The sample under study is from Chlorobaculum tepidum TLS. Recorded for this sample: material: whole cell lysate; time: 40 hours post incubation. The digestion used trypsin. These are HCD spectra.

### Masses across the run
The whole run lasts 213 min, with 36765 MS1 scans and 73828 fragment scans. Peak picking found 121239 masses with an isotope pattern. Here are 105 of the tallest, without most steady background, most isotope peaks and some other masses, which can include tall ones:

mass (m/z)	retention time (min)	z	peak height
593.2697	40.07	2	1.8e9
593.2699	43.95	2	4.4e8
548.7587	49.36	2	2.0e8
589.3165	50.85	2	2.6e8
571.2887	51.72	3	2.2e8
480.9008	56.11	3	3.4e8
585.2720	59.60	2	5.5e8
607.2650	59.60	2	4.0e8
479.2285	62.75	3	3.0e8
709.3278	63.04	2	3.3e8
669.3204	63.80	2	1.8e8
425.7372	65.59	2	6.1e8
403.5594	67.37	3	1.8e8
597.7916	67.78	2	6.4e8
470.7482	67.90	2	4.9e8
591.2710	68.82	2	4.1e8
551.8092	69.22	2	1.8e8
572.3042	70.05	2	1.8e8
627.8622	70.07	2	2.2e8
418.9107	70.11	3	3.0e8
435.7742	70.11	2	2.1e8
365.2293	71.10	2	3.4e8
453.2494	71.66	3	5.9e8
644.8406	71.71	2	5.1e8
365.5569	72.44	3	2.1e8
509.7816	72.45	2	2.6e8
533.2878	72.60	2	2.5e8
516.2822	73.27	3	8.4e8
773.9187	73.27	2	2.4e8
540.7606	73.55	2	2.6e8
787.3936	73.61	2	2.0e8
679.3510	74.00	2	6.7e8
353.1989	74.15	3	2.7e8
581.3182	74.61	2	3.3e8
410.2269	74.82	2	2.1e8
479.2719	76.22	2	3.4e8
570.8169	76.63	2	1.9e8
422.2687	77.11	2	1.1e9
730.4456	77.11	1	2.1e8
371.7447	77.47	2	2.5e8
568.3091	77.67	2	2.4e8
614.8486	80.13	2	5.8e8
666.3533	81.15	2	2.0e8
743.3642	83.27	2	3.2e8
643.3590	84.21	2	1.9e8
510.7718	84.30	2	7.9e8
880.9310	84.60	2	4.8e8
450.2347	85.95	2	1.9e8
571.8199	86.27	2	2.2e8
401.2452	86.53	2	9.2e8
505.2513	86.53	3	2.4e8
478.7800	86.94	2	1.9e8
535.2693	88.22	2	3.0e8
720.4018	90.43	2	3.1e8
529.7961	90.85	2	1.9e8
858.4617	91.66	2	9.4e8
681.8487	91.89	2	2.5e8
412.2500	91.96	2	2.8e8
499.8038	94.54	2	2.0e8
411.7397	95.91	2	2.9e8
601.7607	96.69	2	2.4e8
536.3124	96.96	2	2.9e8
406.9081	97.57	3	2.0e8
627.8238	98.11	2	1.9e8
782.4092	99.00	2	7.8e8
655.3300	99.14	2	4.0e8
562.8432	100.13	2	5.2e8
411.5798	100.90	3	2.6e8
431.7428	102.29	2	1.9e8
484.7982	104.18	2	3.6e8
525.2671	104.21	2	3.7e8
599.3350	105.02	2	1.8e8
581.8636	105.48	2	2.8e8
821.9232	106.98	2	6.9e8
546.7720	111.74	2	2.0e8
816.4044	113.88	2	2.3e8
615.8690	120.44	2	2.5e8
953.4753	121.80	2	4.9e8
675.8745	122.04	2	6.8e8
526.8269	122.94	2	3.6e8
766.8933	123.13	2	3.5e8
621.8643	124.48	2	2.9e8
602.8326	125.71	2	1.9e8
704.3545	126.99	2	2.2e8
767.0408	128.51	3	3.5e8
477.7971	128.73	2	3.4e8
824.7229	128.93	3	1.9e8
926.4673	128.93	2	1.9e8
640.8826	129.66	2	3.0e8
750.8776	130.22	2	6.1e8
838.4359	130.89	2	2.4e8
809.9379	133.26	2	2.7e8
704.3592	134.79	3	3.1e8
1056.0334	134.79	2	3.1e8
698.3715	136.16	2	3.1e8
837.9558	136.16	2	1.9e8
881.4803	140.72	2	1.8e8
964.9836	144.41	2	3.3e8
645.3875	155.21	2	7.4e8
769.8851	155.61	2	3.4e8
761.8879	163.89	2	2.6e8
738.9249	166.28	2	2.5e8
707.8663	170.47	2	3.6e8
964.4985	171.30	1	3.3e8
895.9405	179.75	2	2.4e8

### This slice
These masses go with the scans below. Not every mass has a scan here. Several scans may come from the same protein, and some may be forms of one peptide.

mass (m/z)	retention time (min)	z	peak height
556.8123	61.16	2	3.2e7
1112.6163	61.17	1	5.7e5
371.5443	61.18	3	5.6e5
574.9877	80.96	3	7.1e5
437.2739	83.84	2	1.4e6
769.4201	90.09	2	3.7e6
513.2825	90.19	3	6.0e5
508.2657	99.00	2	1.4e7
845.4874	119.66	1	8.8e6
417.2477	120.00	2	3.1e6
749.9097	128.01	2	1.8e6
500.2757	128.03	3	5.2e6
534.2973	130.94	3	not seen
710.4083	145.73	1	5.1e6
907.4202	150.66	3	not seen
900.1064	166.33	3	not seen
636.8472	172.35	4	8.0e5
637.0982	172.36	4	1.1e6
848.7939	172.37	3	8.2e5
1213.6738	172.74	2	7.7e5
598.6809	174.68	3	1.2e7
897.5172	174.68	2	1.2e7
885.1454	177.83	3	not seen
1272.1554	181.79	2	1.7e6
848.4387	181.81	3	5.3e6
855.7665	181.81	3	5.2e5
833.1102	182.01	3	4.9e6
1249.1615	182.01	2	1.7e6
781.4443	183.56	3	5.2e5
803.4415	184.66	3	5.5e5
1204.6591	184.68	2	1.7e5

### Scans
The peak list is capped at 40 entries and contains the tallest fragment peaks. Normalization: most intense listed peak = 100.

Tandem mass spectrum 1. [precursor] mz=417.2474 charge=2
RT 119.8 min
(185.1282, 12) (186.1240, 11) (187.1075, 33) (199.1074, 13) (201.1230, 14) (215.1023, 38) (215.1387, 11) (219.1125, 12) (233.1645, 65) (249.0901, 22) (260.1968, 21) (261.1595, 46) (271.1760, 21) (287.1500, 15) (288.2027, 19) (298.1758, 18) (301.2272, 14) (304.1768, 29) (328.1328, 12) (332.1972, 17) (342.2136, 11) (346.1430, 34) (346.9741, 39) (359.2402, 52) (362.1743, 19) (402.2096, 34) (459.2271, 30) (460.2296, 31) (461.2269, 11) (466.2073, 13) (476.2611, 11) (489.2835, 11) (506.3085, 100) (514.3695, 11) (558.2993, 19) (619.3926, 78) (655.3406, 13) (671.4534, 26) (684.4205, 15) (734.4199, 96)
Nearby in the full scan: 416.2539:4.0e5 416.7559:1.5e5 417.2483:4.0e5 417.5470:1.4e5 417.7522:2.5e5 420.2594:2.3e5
Ions assigned: 288.20 [y2], 359.24 [y3], 506.31 [y4], 619.39 [y5], 734.42 [y6], 215.10 [b2], 271.18 [y2-NH3], 342.21 [y3-NH3], 489.28 [y4-NH3], 187.11 [a2], 185.13 [AI internal], 219.11 [FA internal], 233.16 [IF-CO internal], 261.16 [IF internal], 332.20 [IFA internal]
Sequence: VDIFAIR
Chance of being right: 99%
Protein: Magnesium-chelatase 67 kDa subunit (bchD, Q93SW0)

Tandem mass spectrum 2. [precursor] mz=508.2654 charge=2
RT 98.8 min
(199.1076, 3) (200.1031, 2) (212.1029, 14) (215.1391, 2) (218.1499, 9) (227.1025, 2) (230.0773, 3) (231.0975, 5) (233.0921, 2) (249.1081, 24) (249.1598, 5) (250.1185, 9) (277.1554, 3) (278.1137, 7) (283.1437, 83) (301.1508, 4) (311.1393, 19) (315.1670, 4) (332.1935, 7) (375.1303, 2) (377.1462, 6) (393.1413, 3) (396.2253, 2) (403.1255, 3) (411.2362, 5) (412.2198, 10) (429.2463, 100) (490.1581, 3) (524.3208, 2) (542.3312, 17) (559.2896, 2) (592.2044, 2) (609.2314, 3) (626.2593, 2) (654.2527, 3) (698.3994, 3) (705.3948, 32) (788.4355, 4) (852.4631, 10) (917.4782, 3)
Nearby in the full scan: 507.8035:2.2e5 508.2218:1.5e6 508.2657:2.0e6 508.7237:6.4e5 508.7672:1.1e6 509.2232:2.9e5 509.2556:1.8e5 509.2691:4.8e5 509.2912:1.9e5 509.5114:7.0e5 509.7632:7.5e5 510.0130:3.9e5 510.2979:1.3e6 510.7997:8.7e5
Ions assigned: 218.15 [y2], 332.19 [y3], 429.25 [y4], 542.33 [y5], 705.39 [y6], 852.46 [y7], 311.14 [b2], 315.17 [y3-NH3], 411.24 [y4-H2O], 412.22 [y4-NH3], 283.14 [a2], 212.10 [PN internal], 249.16 [YL-CO internal], 277.16 [YL internal], 396.23 [LPNA internal]
Sequence: YFYLPNAK
Chance of being right: 99%
Protein: Magnesium-chelatase 67 kDa subunit (bchD, Q93SW0)

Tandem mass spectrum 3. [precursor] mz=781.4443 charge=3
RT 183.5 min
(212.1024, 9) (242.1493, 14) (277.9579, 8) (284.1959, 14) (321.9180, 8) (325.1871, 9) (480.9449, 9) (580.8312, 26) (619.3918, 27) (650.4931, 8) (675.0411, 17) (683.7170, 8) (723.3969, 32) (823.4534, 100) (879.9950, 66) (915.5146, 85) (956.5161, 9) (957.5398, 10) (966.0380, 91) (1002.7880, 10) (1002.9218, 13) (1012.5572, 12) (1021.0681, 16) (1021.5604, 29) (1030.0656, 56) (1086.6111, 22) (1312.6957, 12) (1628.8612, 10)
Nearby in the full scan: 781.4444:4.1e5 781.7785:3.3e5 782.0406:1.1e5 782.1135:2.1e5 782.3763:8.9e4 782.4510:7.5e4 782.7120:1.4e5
Ions assigned: 619.39 [y5], 580.83 [y10^2], 723.40 [y13^2], 823.45 [y15^2], 880.00 [y16^2], 915.51 [y17^2], 966.04 [y18^2], 1030.07 [y19^2], 1086.61 [y20^2], 284.20 [b3], 1628.86 [y15-NH3], 1021.07 [y19-H2O^2], 1021.56 [y19-NH3^2], 242.15 [IQ internal]
Sequence: GLIQTAISLGVEGNRVDIFAIR
Chance of being right: 90%
Protein: Magnesium-chelatase 67 kDa subunit (bchD, Q93SW0)

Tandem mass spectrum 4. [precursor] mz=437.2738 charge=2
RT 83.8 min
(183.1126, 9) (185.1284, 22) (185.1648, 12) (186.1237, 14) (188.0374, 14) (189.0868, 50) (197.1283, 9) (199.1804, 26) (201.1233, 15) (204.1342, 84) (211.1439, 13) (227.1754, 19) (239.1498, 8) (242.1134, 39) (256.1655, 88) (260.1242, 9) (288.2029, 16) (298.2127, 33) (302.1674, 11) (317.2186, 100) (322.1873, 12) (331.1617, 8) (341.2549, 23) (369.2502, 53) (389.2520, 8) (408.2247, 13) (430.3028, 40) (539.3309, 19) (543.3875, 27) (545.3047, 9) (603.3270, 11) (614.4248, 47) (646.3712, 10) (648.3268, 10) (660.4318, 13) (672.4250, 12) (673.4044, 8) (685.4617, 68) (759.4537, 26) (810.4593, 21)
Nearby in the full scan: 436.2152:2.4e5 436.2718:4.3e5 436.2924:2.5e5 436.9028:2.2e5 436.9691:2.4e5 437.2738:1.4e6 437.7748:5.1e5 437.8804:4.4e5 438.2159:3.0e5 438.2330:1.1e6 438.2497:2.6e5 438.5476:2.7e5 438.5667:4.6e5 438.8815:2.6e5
Ions assigned: 204.13 [y2], 317.22 [y3], 430.30 [y4], 543.39 [y5], 614.42 [y6], 685.46 [y7], 189.09 [b2], 260.12 [b3], 331.16 [b4], 186.12 [y2-H2O], 242.11 [b3-H2O], 185.13 [AL internal], 199.18 [LI-CO internal], 227.18 [LI internal], 256.17 [AAL internal], 298.21 [ALI internal], 369.25 [AALI internal]
Sequence: STAALIIGK
Chance of being right: 99%
Protein: Magnesium-chelatase 67 kDa subunit (bchD, Q93SW0)

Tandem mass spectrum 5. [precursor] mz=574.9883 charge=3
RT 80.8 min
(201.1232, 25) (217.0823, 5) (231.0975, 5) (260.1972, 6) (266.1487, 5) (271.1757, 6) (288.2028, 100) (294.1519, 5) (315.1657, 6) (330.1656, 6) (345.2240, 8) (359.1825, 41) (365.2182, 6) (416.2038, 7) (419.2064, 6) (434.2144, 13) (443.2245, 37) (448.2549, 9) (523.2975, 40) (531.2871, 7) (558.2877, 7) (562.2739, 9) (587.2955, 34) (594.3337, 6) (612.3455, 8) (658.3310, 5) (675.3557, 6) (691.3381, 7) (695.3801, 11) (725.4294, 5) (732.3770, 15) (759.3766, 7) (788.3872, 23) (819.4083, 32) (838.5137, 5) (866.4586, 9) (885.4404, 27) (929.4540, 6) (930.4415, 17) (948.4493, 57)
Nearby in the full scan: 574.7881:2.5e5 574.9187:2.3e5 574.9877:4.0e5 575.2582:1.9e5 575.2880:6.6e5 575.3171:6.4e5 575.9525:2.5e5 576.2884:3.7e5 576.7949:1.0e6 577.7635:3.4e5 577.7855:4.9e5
Ions assigned: 691.34 [y6], 788.39 [y7], 885.44 [y8], 443.22 [y8^2], 612.35 [b6], 725.43 [b7], 838.51 [b8], 434.21 [y8-H2O^2], 594.33 [b6-H2O], 315.17 [QSV internal]
Sequence: GKQAQVLLPPSQSVDR
Chance of being right: 90%
Protein: Magnesium-chelatase 67 kDa subunit (bchD, Q93SW0)

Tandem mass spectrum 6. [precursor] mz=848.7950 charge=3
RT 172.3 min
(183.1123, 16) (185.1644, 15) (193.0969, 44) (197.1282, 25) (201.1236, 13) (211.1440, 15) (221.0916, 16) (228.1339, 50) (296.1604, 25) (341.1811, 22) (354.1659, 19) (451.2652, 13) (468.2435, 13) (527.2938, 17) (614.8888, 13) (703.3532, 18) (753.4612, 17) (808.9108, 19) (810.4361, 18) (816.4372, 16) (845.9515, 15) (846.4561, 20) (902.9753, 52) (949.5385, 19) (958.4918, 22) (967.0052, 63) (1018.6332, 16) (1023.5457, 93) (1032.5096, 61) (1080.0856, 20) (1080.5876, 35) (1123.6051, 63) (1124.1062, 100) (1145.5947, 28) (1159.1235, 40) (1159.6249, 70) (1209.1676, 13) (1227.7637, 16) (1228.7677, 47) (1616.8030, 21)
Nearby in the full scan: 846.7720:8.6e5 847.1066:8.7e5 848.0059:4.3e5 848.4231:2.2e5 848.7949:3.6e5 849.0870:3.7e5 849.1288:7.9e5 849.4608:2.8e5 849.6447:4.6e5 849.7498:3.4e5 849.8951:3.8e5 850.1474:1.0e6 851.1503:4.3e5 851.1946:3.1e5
Ions assigned: 949.54 [y8], 810.44 [y13^2], 845.95 [y14^2], 902.98 [y15^2], 967.01 [y16^2], 1023.55 [y17^2], 1080.09 [y18^2], 1123.61 [y19^2], 1159.12 [y20^2], 228.13 [b3], 958.49 [y16-NH3^2], 846.46 [y14^2+i], 1080.59 [y18^2+i], 1124.11 [y19^2+i], 1159.62 [y20^2+i]
Sequence: GAVASLLQNAYVHRDQVSLISFR
Chance of being right: 90%
Protein: Magnesium-chelatase 67 kDa subunit (bchD, Q93SW0)

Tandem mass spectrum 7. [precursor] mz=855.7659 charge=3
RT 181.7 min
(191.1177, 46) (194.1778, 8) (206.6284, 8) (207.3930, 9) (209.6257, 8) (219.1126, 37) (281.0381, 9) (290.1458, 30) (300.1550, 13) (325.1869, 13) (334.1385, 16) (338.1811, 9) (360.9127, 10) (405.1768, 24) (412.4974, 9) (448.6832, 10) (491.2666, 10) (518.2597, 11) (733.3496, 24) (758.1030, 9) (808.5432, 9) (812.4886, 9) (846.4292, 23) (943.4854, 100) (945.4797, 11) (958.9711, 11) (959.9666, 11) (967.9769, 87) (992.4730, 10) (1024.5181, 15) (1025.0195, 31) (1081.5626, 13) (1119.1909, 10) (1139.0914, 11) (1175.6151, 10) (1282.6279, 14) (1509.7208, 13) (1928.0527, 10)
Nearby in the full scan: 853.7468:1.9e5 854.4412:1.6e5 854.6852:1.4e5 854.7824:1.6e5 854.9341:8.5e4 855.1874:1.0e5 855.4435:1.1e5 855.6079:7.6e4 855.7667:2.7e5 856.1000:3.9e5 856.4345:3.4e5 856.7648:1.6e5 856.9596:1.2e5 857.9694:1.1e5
Ions assigned: 733.35 [y6], 846.43 [y7], 943.49 [y8], 967.98 [y17^2], 1024.52 [y18^2], 219.11 [b2], 290.15 [b3], 405.18 [b4], 518.26 [b5], 1509.72 [b14], 958.97 [y17-H2O^2], 191.12 [a2], 300.16 [ADI internal], 325.19 [PLN internal], 334.14 [FAD internal], 1025.02 [y18^2+i]
Sequence: AFADILPEGTPFVELPLNVTEDR with a sodium ion in place of a proton (+21.982 Da) (unlocalised)
Chance of being right: 40%
Protein: Magnesium-chelatase 67 kDa subunit (bchD, Q93SW0), if the peptide is right

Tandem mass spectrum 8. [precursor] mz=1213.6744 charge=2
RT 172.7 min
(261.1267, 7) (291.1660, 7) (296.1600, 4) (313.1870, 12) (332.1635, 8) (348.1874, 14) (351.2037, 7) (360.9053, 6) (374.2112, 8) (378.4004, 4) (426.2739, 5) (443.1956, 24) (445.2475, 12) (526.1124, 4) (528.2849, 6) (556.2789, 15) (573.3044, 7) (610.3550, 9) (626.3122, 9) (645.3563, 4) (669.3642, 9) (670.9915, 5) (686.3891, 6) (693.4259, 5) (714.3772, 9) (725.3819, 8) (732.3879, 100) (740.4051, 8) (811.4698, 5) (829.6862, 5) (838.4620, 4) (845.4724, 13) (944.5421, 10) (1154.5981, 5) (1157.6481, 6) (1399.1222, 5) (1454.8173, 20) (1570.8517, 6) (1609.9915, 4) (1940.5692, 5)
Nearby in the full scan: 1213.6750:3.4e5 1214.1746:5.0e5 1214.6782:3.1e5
Ions assigned: 291.17 [y3], 348.19 [y4], 732.39 [y8], 845.47 [y9], 944.54 [y10], 1157.65 [y13], 1454.82 [y16], 313.19 [b3], 573.30 [b5], 686.39 [b6], 714.38 [y8-H2O], 296.16 [b3-NH3], 443.20 [b4-NH3], 556.28 [b5-NH3], 669.36 [b6-NH3], 693.43 [b7-CH4SO], 740.41 [b7-NH3], 261.13 [LM(ox) internal], 332.16 [ALM(ox) internal], 374.21 [LM(ox)L internal], 445.25 [ALM(ox)L internal]
Sequence: QALM(ox)LLAVDPSLGGVVIPSTVGSGK isolated at M+1
Chance of being right: 90%
Protein: Magnesium-chelatase 67 kDa subunit (bchD, Q93SW0)

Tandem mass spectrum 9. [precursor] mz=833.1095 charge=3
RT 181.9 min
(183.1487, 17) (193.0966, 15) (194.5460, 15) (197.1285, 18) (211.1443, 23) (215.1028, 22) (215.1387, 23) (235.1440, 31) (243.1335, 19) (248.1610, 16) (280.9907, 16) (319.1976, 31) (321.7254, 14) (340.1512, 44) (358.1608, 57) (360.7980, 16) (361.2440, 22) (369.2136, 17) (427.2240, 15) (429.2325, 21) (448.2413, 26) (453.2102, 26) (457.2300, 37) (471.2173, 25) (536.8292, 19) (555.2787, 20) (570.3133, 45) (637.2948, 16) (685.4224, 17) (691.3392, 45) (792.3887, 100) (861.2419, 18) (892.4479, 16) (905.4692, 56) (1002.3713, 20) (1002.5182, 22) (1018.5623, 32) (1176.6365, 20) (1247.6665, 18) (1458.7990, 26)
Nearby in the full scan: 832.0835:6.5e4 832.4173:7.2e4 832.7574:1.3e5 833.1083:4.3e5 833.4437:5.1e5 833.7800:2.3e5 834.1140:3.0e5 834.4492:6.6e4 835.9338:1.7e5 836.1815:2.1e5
Ions assigned: 319.20 [y3], 448.24 [y4], 691.34 [y6], 792.39 [y7], 905.47 [y8], 1018.56 [y9], 1176.64 [y11], 1247.67 [y12], 243.13 [b2], 358.16 [b3], 457.23 [b4], 570.31 [b5], 340.15 [b3-H2O], 215.14 [a2], 429.23 [a4], 183.15 [LP-CO internal], 211.14 [LP internal], 215.10 [DV internal], 369.21 [LPTG internal], 471.22 [PTGGGT internal]
Sequence: ELDVLPTGGGTPLASALLTGWETAK
Chance of being right: 99%
Protein: Magnesium-chelatase 67 kDa subunit (bchD, Q93SW0)

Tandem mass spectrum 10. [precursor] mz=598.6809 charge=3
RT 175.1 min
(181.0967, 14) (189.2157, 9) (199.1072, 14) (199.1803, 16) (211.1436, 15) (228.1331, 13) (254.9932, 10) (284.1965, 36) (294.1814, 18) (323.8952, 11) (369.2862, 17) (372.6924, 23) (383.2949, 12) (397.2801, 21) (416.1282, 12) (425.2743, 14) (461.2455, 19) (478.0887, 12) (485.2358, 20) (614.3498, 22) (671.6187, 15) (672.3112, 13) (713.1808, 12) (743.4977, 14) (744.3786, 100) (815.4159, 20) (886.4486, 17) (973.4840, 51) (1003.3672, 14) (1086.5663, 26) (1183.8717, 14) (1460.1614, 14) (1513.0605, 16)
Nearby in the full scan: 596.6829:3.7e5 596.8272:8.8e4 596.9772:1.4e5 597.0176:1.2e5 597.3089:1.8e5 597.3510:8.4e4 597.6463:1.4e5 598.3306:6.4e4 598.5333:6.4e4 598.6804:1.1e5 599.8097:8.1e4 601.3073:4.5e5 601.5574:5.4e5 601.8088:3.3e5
Ions assigned: 461.25 [y4], 744.38 [y6], 372.69 [y6^2], 815.42 [y7], 886.45 [y8], 973.48 [y9], 1086.57 [y10], 284.20 [b3], 397.28 [b4], 369.29 [a4], 181.10 [PT-H2O internal], 199.11 [PT internal], 211.14 [IP internal], 425.27 [LIPT internal]
Sequence: VALIPTLISAAPWQASR
Chance of being right: 99%
Protein: Magnesium-chelatase 67 kDa subunit (bchD, Q93SW0)

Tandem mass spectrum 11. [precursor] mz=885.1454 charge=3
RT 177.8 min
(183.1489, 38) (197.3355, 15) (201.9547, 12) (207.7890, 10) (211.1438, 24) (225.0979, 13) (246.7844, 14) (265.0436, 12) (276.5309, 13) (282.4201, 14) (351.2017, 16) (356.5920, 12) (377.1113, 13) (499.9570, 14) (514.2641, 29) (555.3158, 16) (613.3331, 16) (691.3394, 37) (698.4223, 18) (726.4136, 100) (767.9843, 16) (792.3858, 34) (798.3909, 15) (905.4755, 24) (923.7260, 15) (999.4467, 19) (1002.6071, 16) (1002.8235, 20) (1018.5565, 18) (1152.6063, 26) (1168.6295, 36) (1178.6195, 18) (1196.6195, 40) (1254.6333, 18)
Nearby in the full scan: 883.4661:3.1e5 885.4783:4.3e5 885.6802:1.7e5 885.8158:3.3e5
Against scan 9, this peptide measures about 156.11 Da heavier. Shared peaks include that scan's y6, y7, y8 and y9. Moved by the same mass: that scan's b3 to 514.26 (b4 here), b4 to 613.33 (b5 here), b5 to 726.41 (b6 here).
Ions assigned: 691.34 [y6], 792.39 [y7], 905.48 [y8], 1018.56 [y9], 514.26 [b4], 613.33 [b5], 726.41 [b6], 1196.62 [b12], 1178.62 [b12-H2O], 698.42 [a6], 1168.63 [a12], 183.15 [LP-CO internal], 211.14 [LP internal]
Sequence: RELDVLPTGGGTPLASALLTGWETAK
Chance of being right: 90%
Protein: Magnesium-chelatase 67 kDa subunit (bchD, Q93SW0)

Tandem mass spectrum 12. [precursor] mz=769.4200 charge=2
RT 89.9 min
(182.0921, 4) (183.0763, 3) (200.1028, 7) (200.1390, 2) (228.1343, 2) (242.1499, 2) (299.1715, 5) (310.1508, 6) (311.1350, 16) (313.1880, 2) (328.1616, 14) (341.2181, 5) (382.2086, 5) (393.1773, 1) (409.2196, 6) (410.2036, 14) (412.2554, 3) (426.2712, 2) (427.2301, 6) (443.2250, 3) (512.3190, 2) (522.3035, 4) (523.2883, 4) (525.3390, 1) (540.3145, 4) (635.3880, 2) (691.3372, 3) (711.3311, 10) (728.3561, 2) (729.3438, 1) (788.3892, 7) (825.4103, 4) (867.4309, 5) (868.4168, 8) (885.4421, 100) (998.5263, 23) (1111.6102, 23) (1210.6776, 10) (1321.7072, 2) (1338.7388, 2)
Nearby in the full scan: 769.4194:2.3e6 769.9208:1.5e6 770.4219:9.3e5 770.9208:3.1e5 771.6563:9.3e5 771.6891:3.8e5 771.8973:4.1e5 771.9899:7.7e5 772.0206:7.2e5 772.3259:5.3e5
Relative to scan 5, the neutral mass is about 185.12 Da lighter. Shared peaks include scan 5's y6, y7, y8 and y8^2. Shifted by that mass: scan 5's b6 to 427.23 (b4 here), b7 to 540.31 (b5 here).
Ions assigned: 691.34 [y6], 788.39 [y7], 885.44 [y8], 443.23 [y8^2], 998.53 [y9], 1111.61 [y10], 1210.68 [y11], 1338.74 [y12], 200.10 [b2], 328.16 [b3], 427.23 [b4], 540.31 [b5], 867.43 [y8-H2O], 868.42 [y8-NH3], 1321.71 [y12-NH3], 182.09 [b2-H2O], 183.08 [b2-NH3], 310.15 [b3-H2O], 311.14 [b3-NH3], 409.22 [b4-H2O], 410.20 [b4-NH3], 522.30 [b5-H2O], 523.29 [b5-NH3], 635.39 [b6-H2O], 512.32 [a5], 200.14 [QV-CO internal], 228.13 [QV internal], 299.17 [AQV internal], 341.22 [QVL internal], 412.26 [AQVL internal]
Sequence: QAQVLLPPSQSVDR
Chance of being right: 99%
Protein: Magnesium-chelatase 67 kDa subunit (bchD, Q93SW0)

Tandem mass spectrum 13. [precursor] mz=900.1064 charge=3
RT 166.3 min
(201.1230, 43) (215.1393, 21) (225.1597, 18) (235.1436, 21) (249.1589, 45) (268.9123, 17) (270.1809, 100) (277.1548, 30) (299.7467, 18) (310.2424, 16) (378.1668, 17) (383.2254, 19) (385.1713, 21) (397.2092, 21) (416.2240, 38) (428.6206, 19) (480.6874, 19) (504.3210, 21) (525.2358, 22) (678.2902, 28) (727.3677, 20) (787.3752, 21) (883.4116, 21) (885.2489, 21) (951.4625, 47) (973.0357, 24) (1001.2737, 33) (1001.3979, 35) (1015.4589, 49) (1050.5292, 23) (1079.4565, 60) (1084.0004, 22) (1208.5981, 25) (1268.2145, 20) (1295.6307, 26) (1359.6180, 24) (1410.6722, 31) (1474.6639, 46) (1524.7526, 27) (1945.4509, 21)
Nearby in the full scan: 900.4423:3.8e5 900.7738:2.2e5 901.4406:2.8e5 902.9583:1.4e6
Ions assigned: 1079.46 [y9], 1084.00 [y20^2], 270.18 [b3], 416.22 [y4-CH4SO], 678.29 [y6-CH4SO], 1015.46 [y9-CH4SO], 1474.66 [y14-CH4SO]
Sequence: GVLYVDSLSLLDSSAVSHIM(ox)DAM(ox)SR
Chance of being right: 60%
Protein: Magnesium-chelatase 67 kDa subunit (bchD, Q93SW0), if the peptide is right

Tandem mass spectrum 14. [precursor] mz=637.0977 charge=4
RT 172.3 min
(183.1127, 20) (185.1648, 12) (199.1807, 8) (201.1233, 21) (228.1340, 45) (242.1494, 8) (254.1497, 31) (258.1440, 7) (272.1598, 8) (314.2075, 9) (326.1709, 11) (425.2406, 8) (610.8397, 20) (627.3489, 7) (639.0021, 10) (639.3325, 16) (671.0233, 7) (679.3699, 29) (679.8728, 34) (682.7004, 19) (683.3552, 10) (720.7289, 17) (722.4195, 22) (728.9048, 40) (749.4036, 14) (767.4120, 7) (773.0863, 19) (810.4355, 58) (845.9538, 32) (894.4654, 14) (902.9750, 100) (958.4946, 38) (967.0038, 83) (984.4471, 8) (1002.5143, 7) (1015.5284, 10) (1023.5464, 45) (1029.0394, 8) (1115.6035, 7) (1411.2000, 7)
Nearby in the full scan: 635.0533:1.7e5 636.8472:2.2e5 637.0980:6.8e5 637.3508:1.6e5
Ions assigned: 722.42 [y6], 610.84 [y10^2], 679.37 [y11^2], 728.90 [y12^2], 810.44 [y13^2], 845.95 [y14^2], 902.98 [y15^2], 967.00 [y16^2], 1023.55 [y17^2], 682.70 [y17^3], 749.40 [y19^3], 773.09 [y20^3], 228.13 [b3], 894.47 [y15-NH3^2], 958.49 [y16-NH3^2], 183.11 [SL-H2O internal], 201.12 [SL internal], 242.15 [LQ internal], 254.15 [ASL-H2O internal], 258.14 [VAS internal], 272.16 [ASL internal], 314.21 [SLL internal], 679.87 [y11^2+i]
Sequence: GAVASLLQNAYVHRDQVSLISFR isolated at M+1
Chance of being right: 99%
Protein: Magnesium-chelatase 67 kDa subunit (bchD, Q93SW0)

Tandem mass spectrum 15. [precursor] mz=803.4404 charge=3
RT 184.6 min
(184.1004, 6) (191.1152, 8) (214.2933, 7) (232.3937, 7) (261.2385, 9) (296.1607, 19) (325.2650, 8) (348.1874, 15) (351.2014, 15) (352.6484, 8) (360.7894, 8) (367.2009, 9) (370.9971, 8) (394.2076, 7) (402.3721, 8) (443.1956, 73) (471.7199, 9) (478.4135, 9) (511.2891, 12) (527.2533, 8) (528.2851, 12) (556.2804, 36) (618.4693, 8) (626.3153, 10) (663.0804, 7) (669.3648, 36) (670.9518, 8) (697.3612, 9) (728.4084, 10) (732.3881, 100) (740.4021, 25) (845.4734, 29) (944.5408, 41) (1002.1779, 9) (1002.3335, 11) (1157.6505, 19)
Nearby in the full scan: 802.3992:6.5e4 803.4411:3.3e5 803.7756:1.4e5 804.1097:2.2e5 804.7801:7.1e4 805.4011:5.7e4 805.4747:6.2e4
Ions assigned: 348.19 [y4], 732.39 [y8], 845.47 [y9], 944.54 [y10], 1157.65 [y13], 296.16 [b3], 443.20 [b4], 556.28 [b5], 669.36 [b6], 740.40 [b7], 528.29 [a5], 511.29 [PSLGGV internal]
Sequence: (pyro)-QALM(ox)LLAVDPSLGGVVIPSTVGSGK
Chance of being right: 90%
Protein: Magnesium-chelatase 67 kDa subunit (bchD, Q93SW0)

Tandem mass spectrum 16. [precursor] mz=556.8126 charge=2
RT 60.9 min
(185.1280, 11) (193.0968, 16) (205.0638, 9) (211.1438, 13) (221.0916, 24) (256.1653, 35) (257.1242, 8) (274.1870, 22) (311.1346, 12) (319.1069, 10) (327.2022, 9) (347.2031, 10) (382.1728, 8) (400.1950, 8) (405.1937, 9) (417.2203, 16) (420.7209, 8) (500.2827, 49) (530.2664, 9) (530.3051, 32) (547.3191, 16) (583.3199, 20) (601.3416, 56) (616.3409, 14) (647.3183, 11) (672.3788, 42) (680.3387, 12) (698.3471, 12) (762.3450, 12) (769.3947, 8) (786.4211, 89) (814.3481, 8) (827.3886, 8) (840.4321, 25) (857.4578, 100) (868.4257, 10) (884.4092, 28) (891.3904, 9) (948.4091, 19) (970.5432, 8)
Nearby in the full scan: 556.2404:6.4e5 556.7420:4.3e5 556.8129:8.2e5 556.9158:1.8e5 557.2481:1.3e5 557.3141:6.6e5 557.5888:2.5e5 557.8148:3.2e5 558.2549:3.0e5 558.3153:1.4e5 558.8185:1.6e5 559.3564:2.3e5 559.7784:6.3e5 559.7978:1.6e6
Ions assigned: 417.22 [y3], 530.31 [y4], 601.34 [y5], 672.38 [y6], 786.42 [y7], 857.46 [y8], 970.54 [y9], 256.17 [b3], 327.20 [b4], 583.32 [b7], 400.20 [y3-NH3], 769.39 [y7-NH3], 840.43 [y8-NH3], 420.72 [y8-NH3^2], 185.13 [AI internal], 257.12 [ANA internal]
Sequence: AAIANAALNQR
Chance of being right: 99%
Protein: Magnesium-chelatase 67 kDa subunit (bchD, Q93SW0)
Likely interfering peptide: YGEDM(ox)PEVR/2 at m/z 556.24, with 221.09 [b2], 274.19 [y2], 500.28 [y4], 647.32 [y5], 762.35 [y6], 891.39 [y7], 948.41 [y8]

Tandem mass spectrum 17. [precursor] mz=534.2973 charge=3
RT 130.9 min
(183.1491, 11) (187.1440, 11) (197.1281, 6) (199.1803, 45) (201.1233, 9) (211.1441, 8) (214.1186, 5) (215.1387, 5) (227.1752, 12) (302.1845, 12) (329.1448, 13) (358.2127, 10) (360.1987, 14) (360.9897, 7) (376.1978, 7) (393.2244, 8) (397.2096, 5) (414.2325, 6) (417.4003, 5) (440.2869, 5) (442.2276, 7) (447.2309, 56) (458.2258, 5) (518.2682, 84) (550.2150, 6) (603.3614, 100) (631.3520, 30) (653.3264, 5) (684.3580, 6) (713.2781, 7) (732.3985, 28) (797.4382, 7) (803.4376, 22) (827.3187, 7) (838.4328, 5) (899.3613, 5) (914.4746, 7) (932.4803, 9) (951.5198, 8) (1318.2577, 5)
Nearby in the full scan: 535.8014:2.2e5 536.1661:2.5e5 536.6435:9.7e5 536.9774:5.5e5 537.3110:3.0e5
Ions assigned: 360.20 [y3], 447.23 [y4], 518.27 [y5], 631.35 [y6], 732.40 [y7], 803.44 [y8], 932.48 [y9], 227.18 [b2], 440.29 [b5], 797.44 [b8], 914.47 [y9-H2O], 458.23 [y9-NH3^2], 951.52 [b10-H2O], 199.18 [a2], 187.14 [TL-CO internal], 197.13 [TL-H2O internal], 214.12 [GGV internal], 215.14 [TL internal], 329.14 [GGVD internal]
Sequence: LIGGVDLEATLASGQR isolated at M+1
Chance of being right: 99%
Protein: Magnesium-chelatase 67 kDa subunit (bchD, Q93SW0)

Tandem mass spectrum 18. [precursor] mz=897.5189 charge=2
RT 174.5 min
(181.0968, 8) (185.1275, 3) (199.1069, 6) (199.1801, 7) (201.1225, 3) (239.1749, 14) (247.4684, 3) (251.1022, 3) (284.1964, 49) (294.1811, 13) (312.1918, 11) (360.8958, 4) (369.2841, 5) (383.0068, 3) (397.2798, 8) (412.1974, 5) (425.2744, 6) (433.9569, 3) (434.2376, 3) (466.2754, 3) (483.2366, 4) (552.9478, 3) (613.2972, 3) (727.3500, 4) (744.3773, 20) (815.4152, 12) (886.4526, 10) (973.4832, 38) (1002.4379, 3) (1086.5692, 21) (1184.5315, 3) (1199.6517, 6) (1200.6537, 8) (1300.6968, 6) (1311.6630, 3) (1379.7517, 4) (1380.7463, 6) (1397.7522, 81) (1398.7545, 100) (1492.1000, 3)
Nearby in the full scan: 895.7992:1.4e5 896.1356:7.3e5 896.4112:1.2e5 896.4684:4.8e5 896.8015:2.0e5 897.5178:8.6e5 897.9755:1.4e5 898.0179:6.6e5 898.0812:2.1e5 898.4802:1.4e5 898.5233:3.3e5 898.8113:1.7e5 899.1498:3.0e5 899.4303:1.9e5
Same neutral mass as scan 10, in a different charge state. Shared peaks include that scan's b3, b4, y6, y7, y8, y9 and y10.
Ions assigned: 744.38 [y6], 815.42 [y7], 886.45 [y8], 973.48 [y9], 1086.57 [y10], 1199.65 [y11], 1300.70 [y12], 1397.75 [y13], 284.20 [b3], 397.28 [b4], 727.35 [y6-NH3], 1379.75 [y13-H2O], 369.28 [a4], 181.10 [PT-H2O internal], 185.13 [AL internal], 199.11 [PT internal], 201.12 [IS internal], 294.18 [IPT-H2O internal], 312.19 [IPT internal], 412.20 [PWQ internal], 425.27 [LIPT internal], 483.24 [APWQ internal], 1200.65 [y11+i], 1398.75 [y13+i]
Sequence: VALIPTLISAAPWQASR
Chance of being right: 99%
Protein: Magnesium-chelatase 67 kDa subunit (bchD, Q93SW0)

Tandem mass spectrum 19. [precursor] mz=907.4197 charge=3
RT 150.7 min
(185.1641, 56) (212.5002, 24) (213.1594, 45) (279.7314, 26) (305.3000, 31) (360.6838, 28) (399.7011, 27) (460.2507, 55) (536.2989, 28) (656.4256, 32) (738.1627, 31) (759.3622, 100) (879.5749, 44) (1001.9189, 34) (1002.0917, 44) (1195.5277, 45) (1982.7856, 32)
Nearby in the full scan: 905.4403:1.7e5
Ions assigned: 460.25 [y4], 759.36 [y7], 1195.53 [y11]
Sequence: EGLSEVHPADFMLVGTYDPSDGEVR
Chance of being right: 60%
Protein: Magnesium-chelatase 67 kDa subunit (bchD, Q93SW0), if the peptide is right

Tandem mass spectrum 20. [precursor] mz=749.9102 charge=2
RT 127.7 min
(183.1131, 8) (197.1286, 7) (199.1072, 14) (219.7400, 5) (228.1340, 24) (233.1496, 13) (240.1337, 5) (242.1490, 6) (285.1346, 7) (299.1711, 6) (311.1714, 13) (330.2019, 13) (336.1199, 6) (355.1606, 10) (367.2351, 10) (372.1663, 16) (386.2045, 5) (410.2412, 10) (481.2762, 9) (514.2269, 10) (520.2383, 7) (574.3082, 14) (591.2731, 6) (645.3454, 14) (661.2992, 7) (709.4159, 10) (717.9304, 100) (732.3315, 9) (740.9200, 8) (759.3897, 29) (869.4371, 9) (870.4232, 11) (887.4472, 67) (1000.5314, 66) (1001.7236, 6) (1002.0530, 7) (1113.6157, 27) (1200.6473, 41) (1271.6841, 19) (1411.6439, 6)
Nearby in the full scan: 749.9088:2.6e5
Ions assigned: 574.31 [y4], 645.35 [y5], 759.39 [y6], 887.45 [y7], 1000.53 [y8], 1113.62 [y9], 1200.65 [y10], 1271.68 [y11], 228.13 [b3], 299.17 [b4], 386.20 [b5], 870.42 [y7-NH3], 481.28 [b6-H2O], 242.15 [LQ internal]
Sequence: GAVASLLQNAYVHR
Chance of being right: 99%
Protein: Magnesium-chelatase 67 kDa subunit (bchD, Q93SW0)

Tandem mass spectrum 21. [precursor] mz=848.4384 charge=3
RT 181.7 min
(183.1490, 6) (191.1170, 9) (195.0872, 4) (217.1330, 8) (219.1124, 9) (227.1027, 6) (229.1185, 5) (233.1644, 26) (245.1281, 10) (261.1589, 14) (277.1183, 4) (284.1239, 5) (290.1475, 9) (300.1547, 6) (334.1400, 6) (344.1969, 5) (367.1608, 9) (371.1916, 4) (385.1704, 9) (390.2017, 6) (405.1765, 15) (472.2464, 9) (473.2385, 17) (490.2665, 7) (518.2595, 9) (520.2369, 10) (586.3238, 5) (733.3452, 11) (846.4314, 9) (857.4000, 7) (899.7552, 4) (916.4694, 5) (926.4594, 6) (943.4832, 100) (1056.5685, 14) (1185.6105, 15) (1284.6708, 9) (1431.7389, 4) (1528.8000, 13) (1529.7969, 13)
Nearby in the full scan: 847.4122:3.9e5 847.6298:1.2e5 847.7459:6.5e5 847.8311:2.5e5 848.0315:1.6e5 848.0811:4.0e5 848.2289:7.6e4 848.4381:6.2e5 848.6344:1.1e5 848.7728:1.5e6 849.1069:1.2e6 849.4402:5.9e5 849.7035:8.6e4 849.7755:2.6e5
Ions assigned: 520.24 [y4], 733.35 [y6], 846.43 [y7], 943.48 [y8], 472.25 [y8^2], 1056.57 [y9], 1185.61 [y10], 1284.67 [y11], 1431.74 [y12], 1528.80 [y13], 219.11 [b2], 290.15 [b3], 405.18 [b4], 518.26 [b5], 926.46 [y8-NH3], 191.12 [a2], 490.27 [a5], 217.13 [PF-CO internal], 227.10 [PE internal], 229.12 [DI internal], 245.13 [PF internal], 284.12 [PEG internal], 300.15 [ADI internal], 334.14 [FAD internal], 344.20 [PFV internal], 385.17 [PEGT internal], 473.24 [PFVE internal], 586.32 [PFVEL internal], 1529.80 [y13+i]
Sequence: AFADILPEGTPFVELPLNVTEDR
Chance of being right: 99%
Protein: Magnesium-chelatase 67 kDa subunit (bchD, Q93SW0)

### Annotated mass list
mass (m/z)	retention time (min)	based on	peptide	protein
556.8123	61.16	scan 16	AAIANAALNQR	bchD
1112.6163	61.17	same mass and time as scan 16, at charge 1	AAIANAALNQR	bchD
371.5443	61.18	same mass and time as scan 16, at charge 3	AAIANAALNQR	bchD
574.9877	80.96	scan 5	GKQAQVLLPPSQSVDR	bchD
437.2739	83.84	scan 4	STAALIIGK	bchD
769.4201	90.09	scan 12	QAQVLLPPSQSVDR	bchD
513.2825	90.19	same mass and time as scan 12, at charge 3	QAQVLLPPSQSVDR	bchD
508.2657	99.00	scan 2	YFYLPNAK	bchD
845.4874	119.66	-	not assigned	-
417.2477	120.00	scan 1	VDIFAIR	bchD
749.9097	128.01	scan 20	GAVASLLQNAYVHR	bchD
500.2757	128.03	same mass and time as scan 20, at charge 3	GAVASLLQNAYVHR	bchD
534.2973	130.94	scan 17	LIGGVDLEATLASGQR isolated at M+1	bchD
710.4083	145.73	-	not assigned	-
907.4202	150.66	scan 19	EGLSEVHPADFMLVGTYDPSDGEVR (uncertain)	bchD, if the peptide is right
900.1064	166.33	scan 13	GVLYVDSLSLLDSSAVSHIM(ox)DAM(ox)SR (uncertain)	bchD, if the peptide is right
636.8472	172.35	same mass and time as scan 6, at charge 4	GAVASLLQNAYVHRDQVSLISFR	bchD
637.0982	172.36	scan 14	GAVASLLQNAYVHRDQVSLISFR isolated at M+1	bchD
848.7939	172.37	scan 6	GAVASLLQNAYVHRDQVSLISFR	bchD
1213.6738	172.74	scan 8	QALM(ox)LLAVDPSLGGVVIPSTVGSGK isolated at M+1	bchD
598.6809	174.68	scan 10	VALIPTLISAAPWQASR	bchD
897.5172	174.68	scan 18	VALIPTLISAAPWQASR	bchD
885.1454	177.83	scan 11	RELDVLPTGGGTPLASALLTGWETAK	bchD
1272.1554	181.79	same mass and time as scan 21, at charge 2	AFADILPEGTPFVELPLNVTEDR	bchD
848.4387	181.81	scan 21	AFADILPEGTPFVELPLNVTEDR	bchD
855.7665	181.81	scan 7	AFADILPEGTPFVELPLNVTEDR with a sodium ion in place of a proton (+21.982 Da); the site is not settled (only a guess)	bchD, if the peptide is right
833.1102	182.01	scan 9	ELDVLPTGGGTPLASALLTGWETAK	bchD
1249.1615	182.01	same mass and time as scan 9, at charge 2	ELDVLPTGGGTPLASALLTGWETAK	bchD
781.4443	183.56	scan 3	GLIQTAISLGVEGNRVDIFAIR	bchD
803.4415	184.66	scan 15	(pyro)-QALM(ox)LLAVDPSLGGVVIPSTVGSGK	bchD
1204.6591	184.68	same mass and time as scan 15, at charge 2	(pyro)-QALM(ox)LLAVDPSLGGVVIPSTVGSGK	bchD

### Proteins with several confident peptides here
- Scans 1, 2, 3, 4, 5, 6, 8, 9, 10, 11, 12, 14, 15, 16, 17, 18, 20 and 21: 15 peptides of Magnesium-chelatase 67 kDa subunit (bchD, Q93SW0). These scans cover residues 15-39, 45-83, 220-252, 382-398, 409-417, 453-491, 494-519 and 603-610 of its 620 residues. Scans 7, 13 and 19 may belong here too.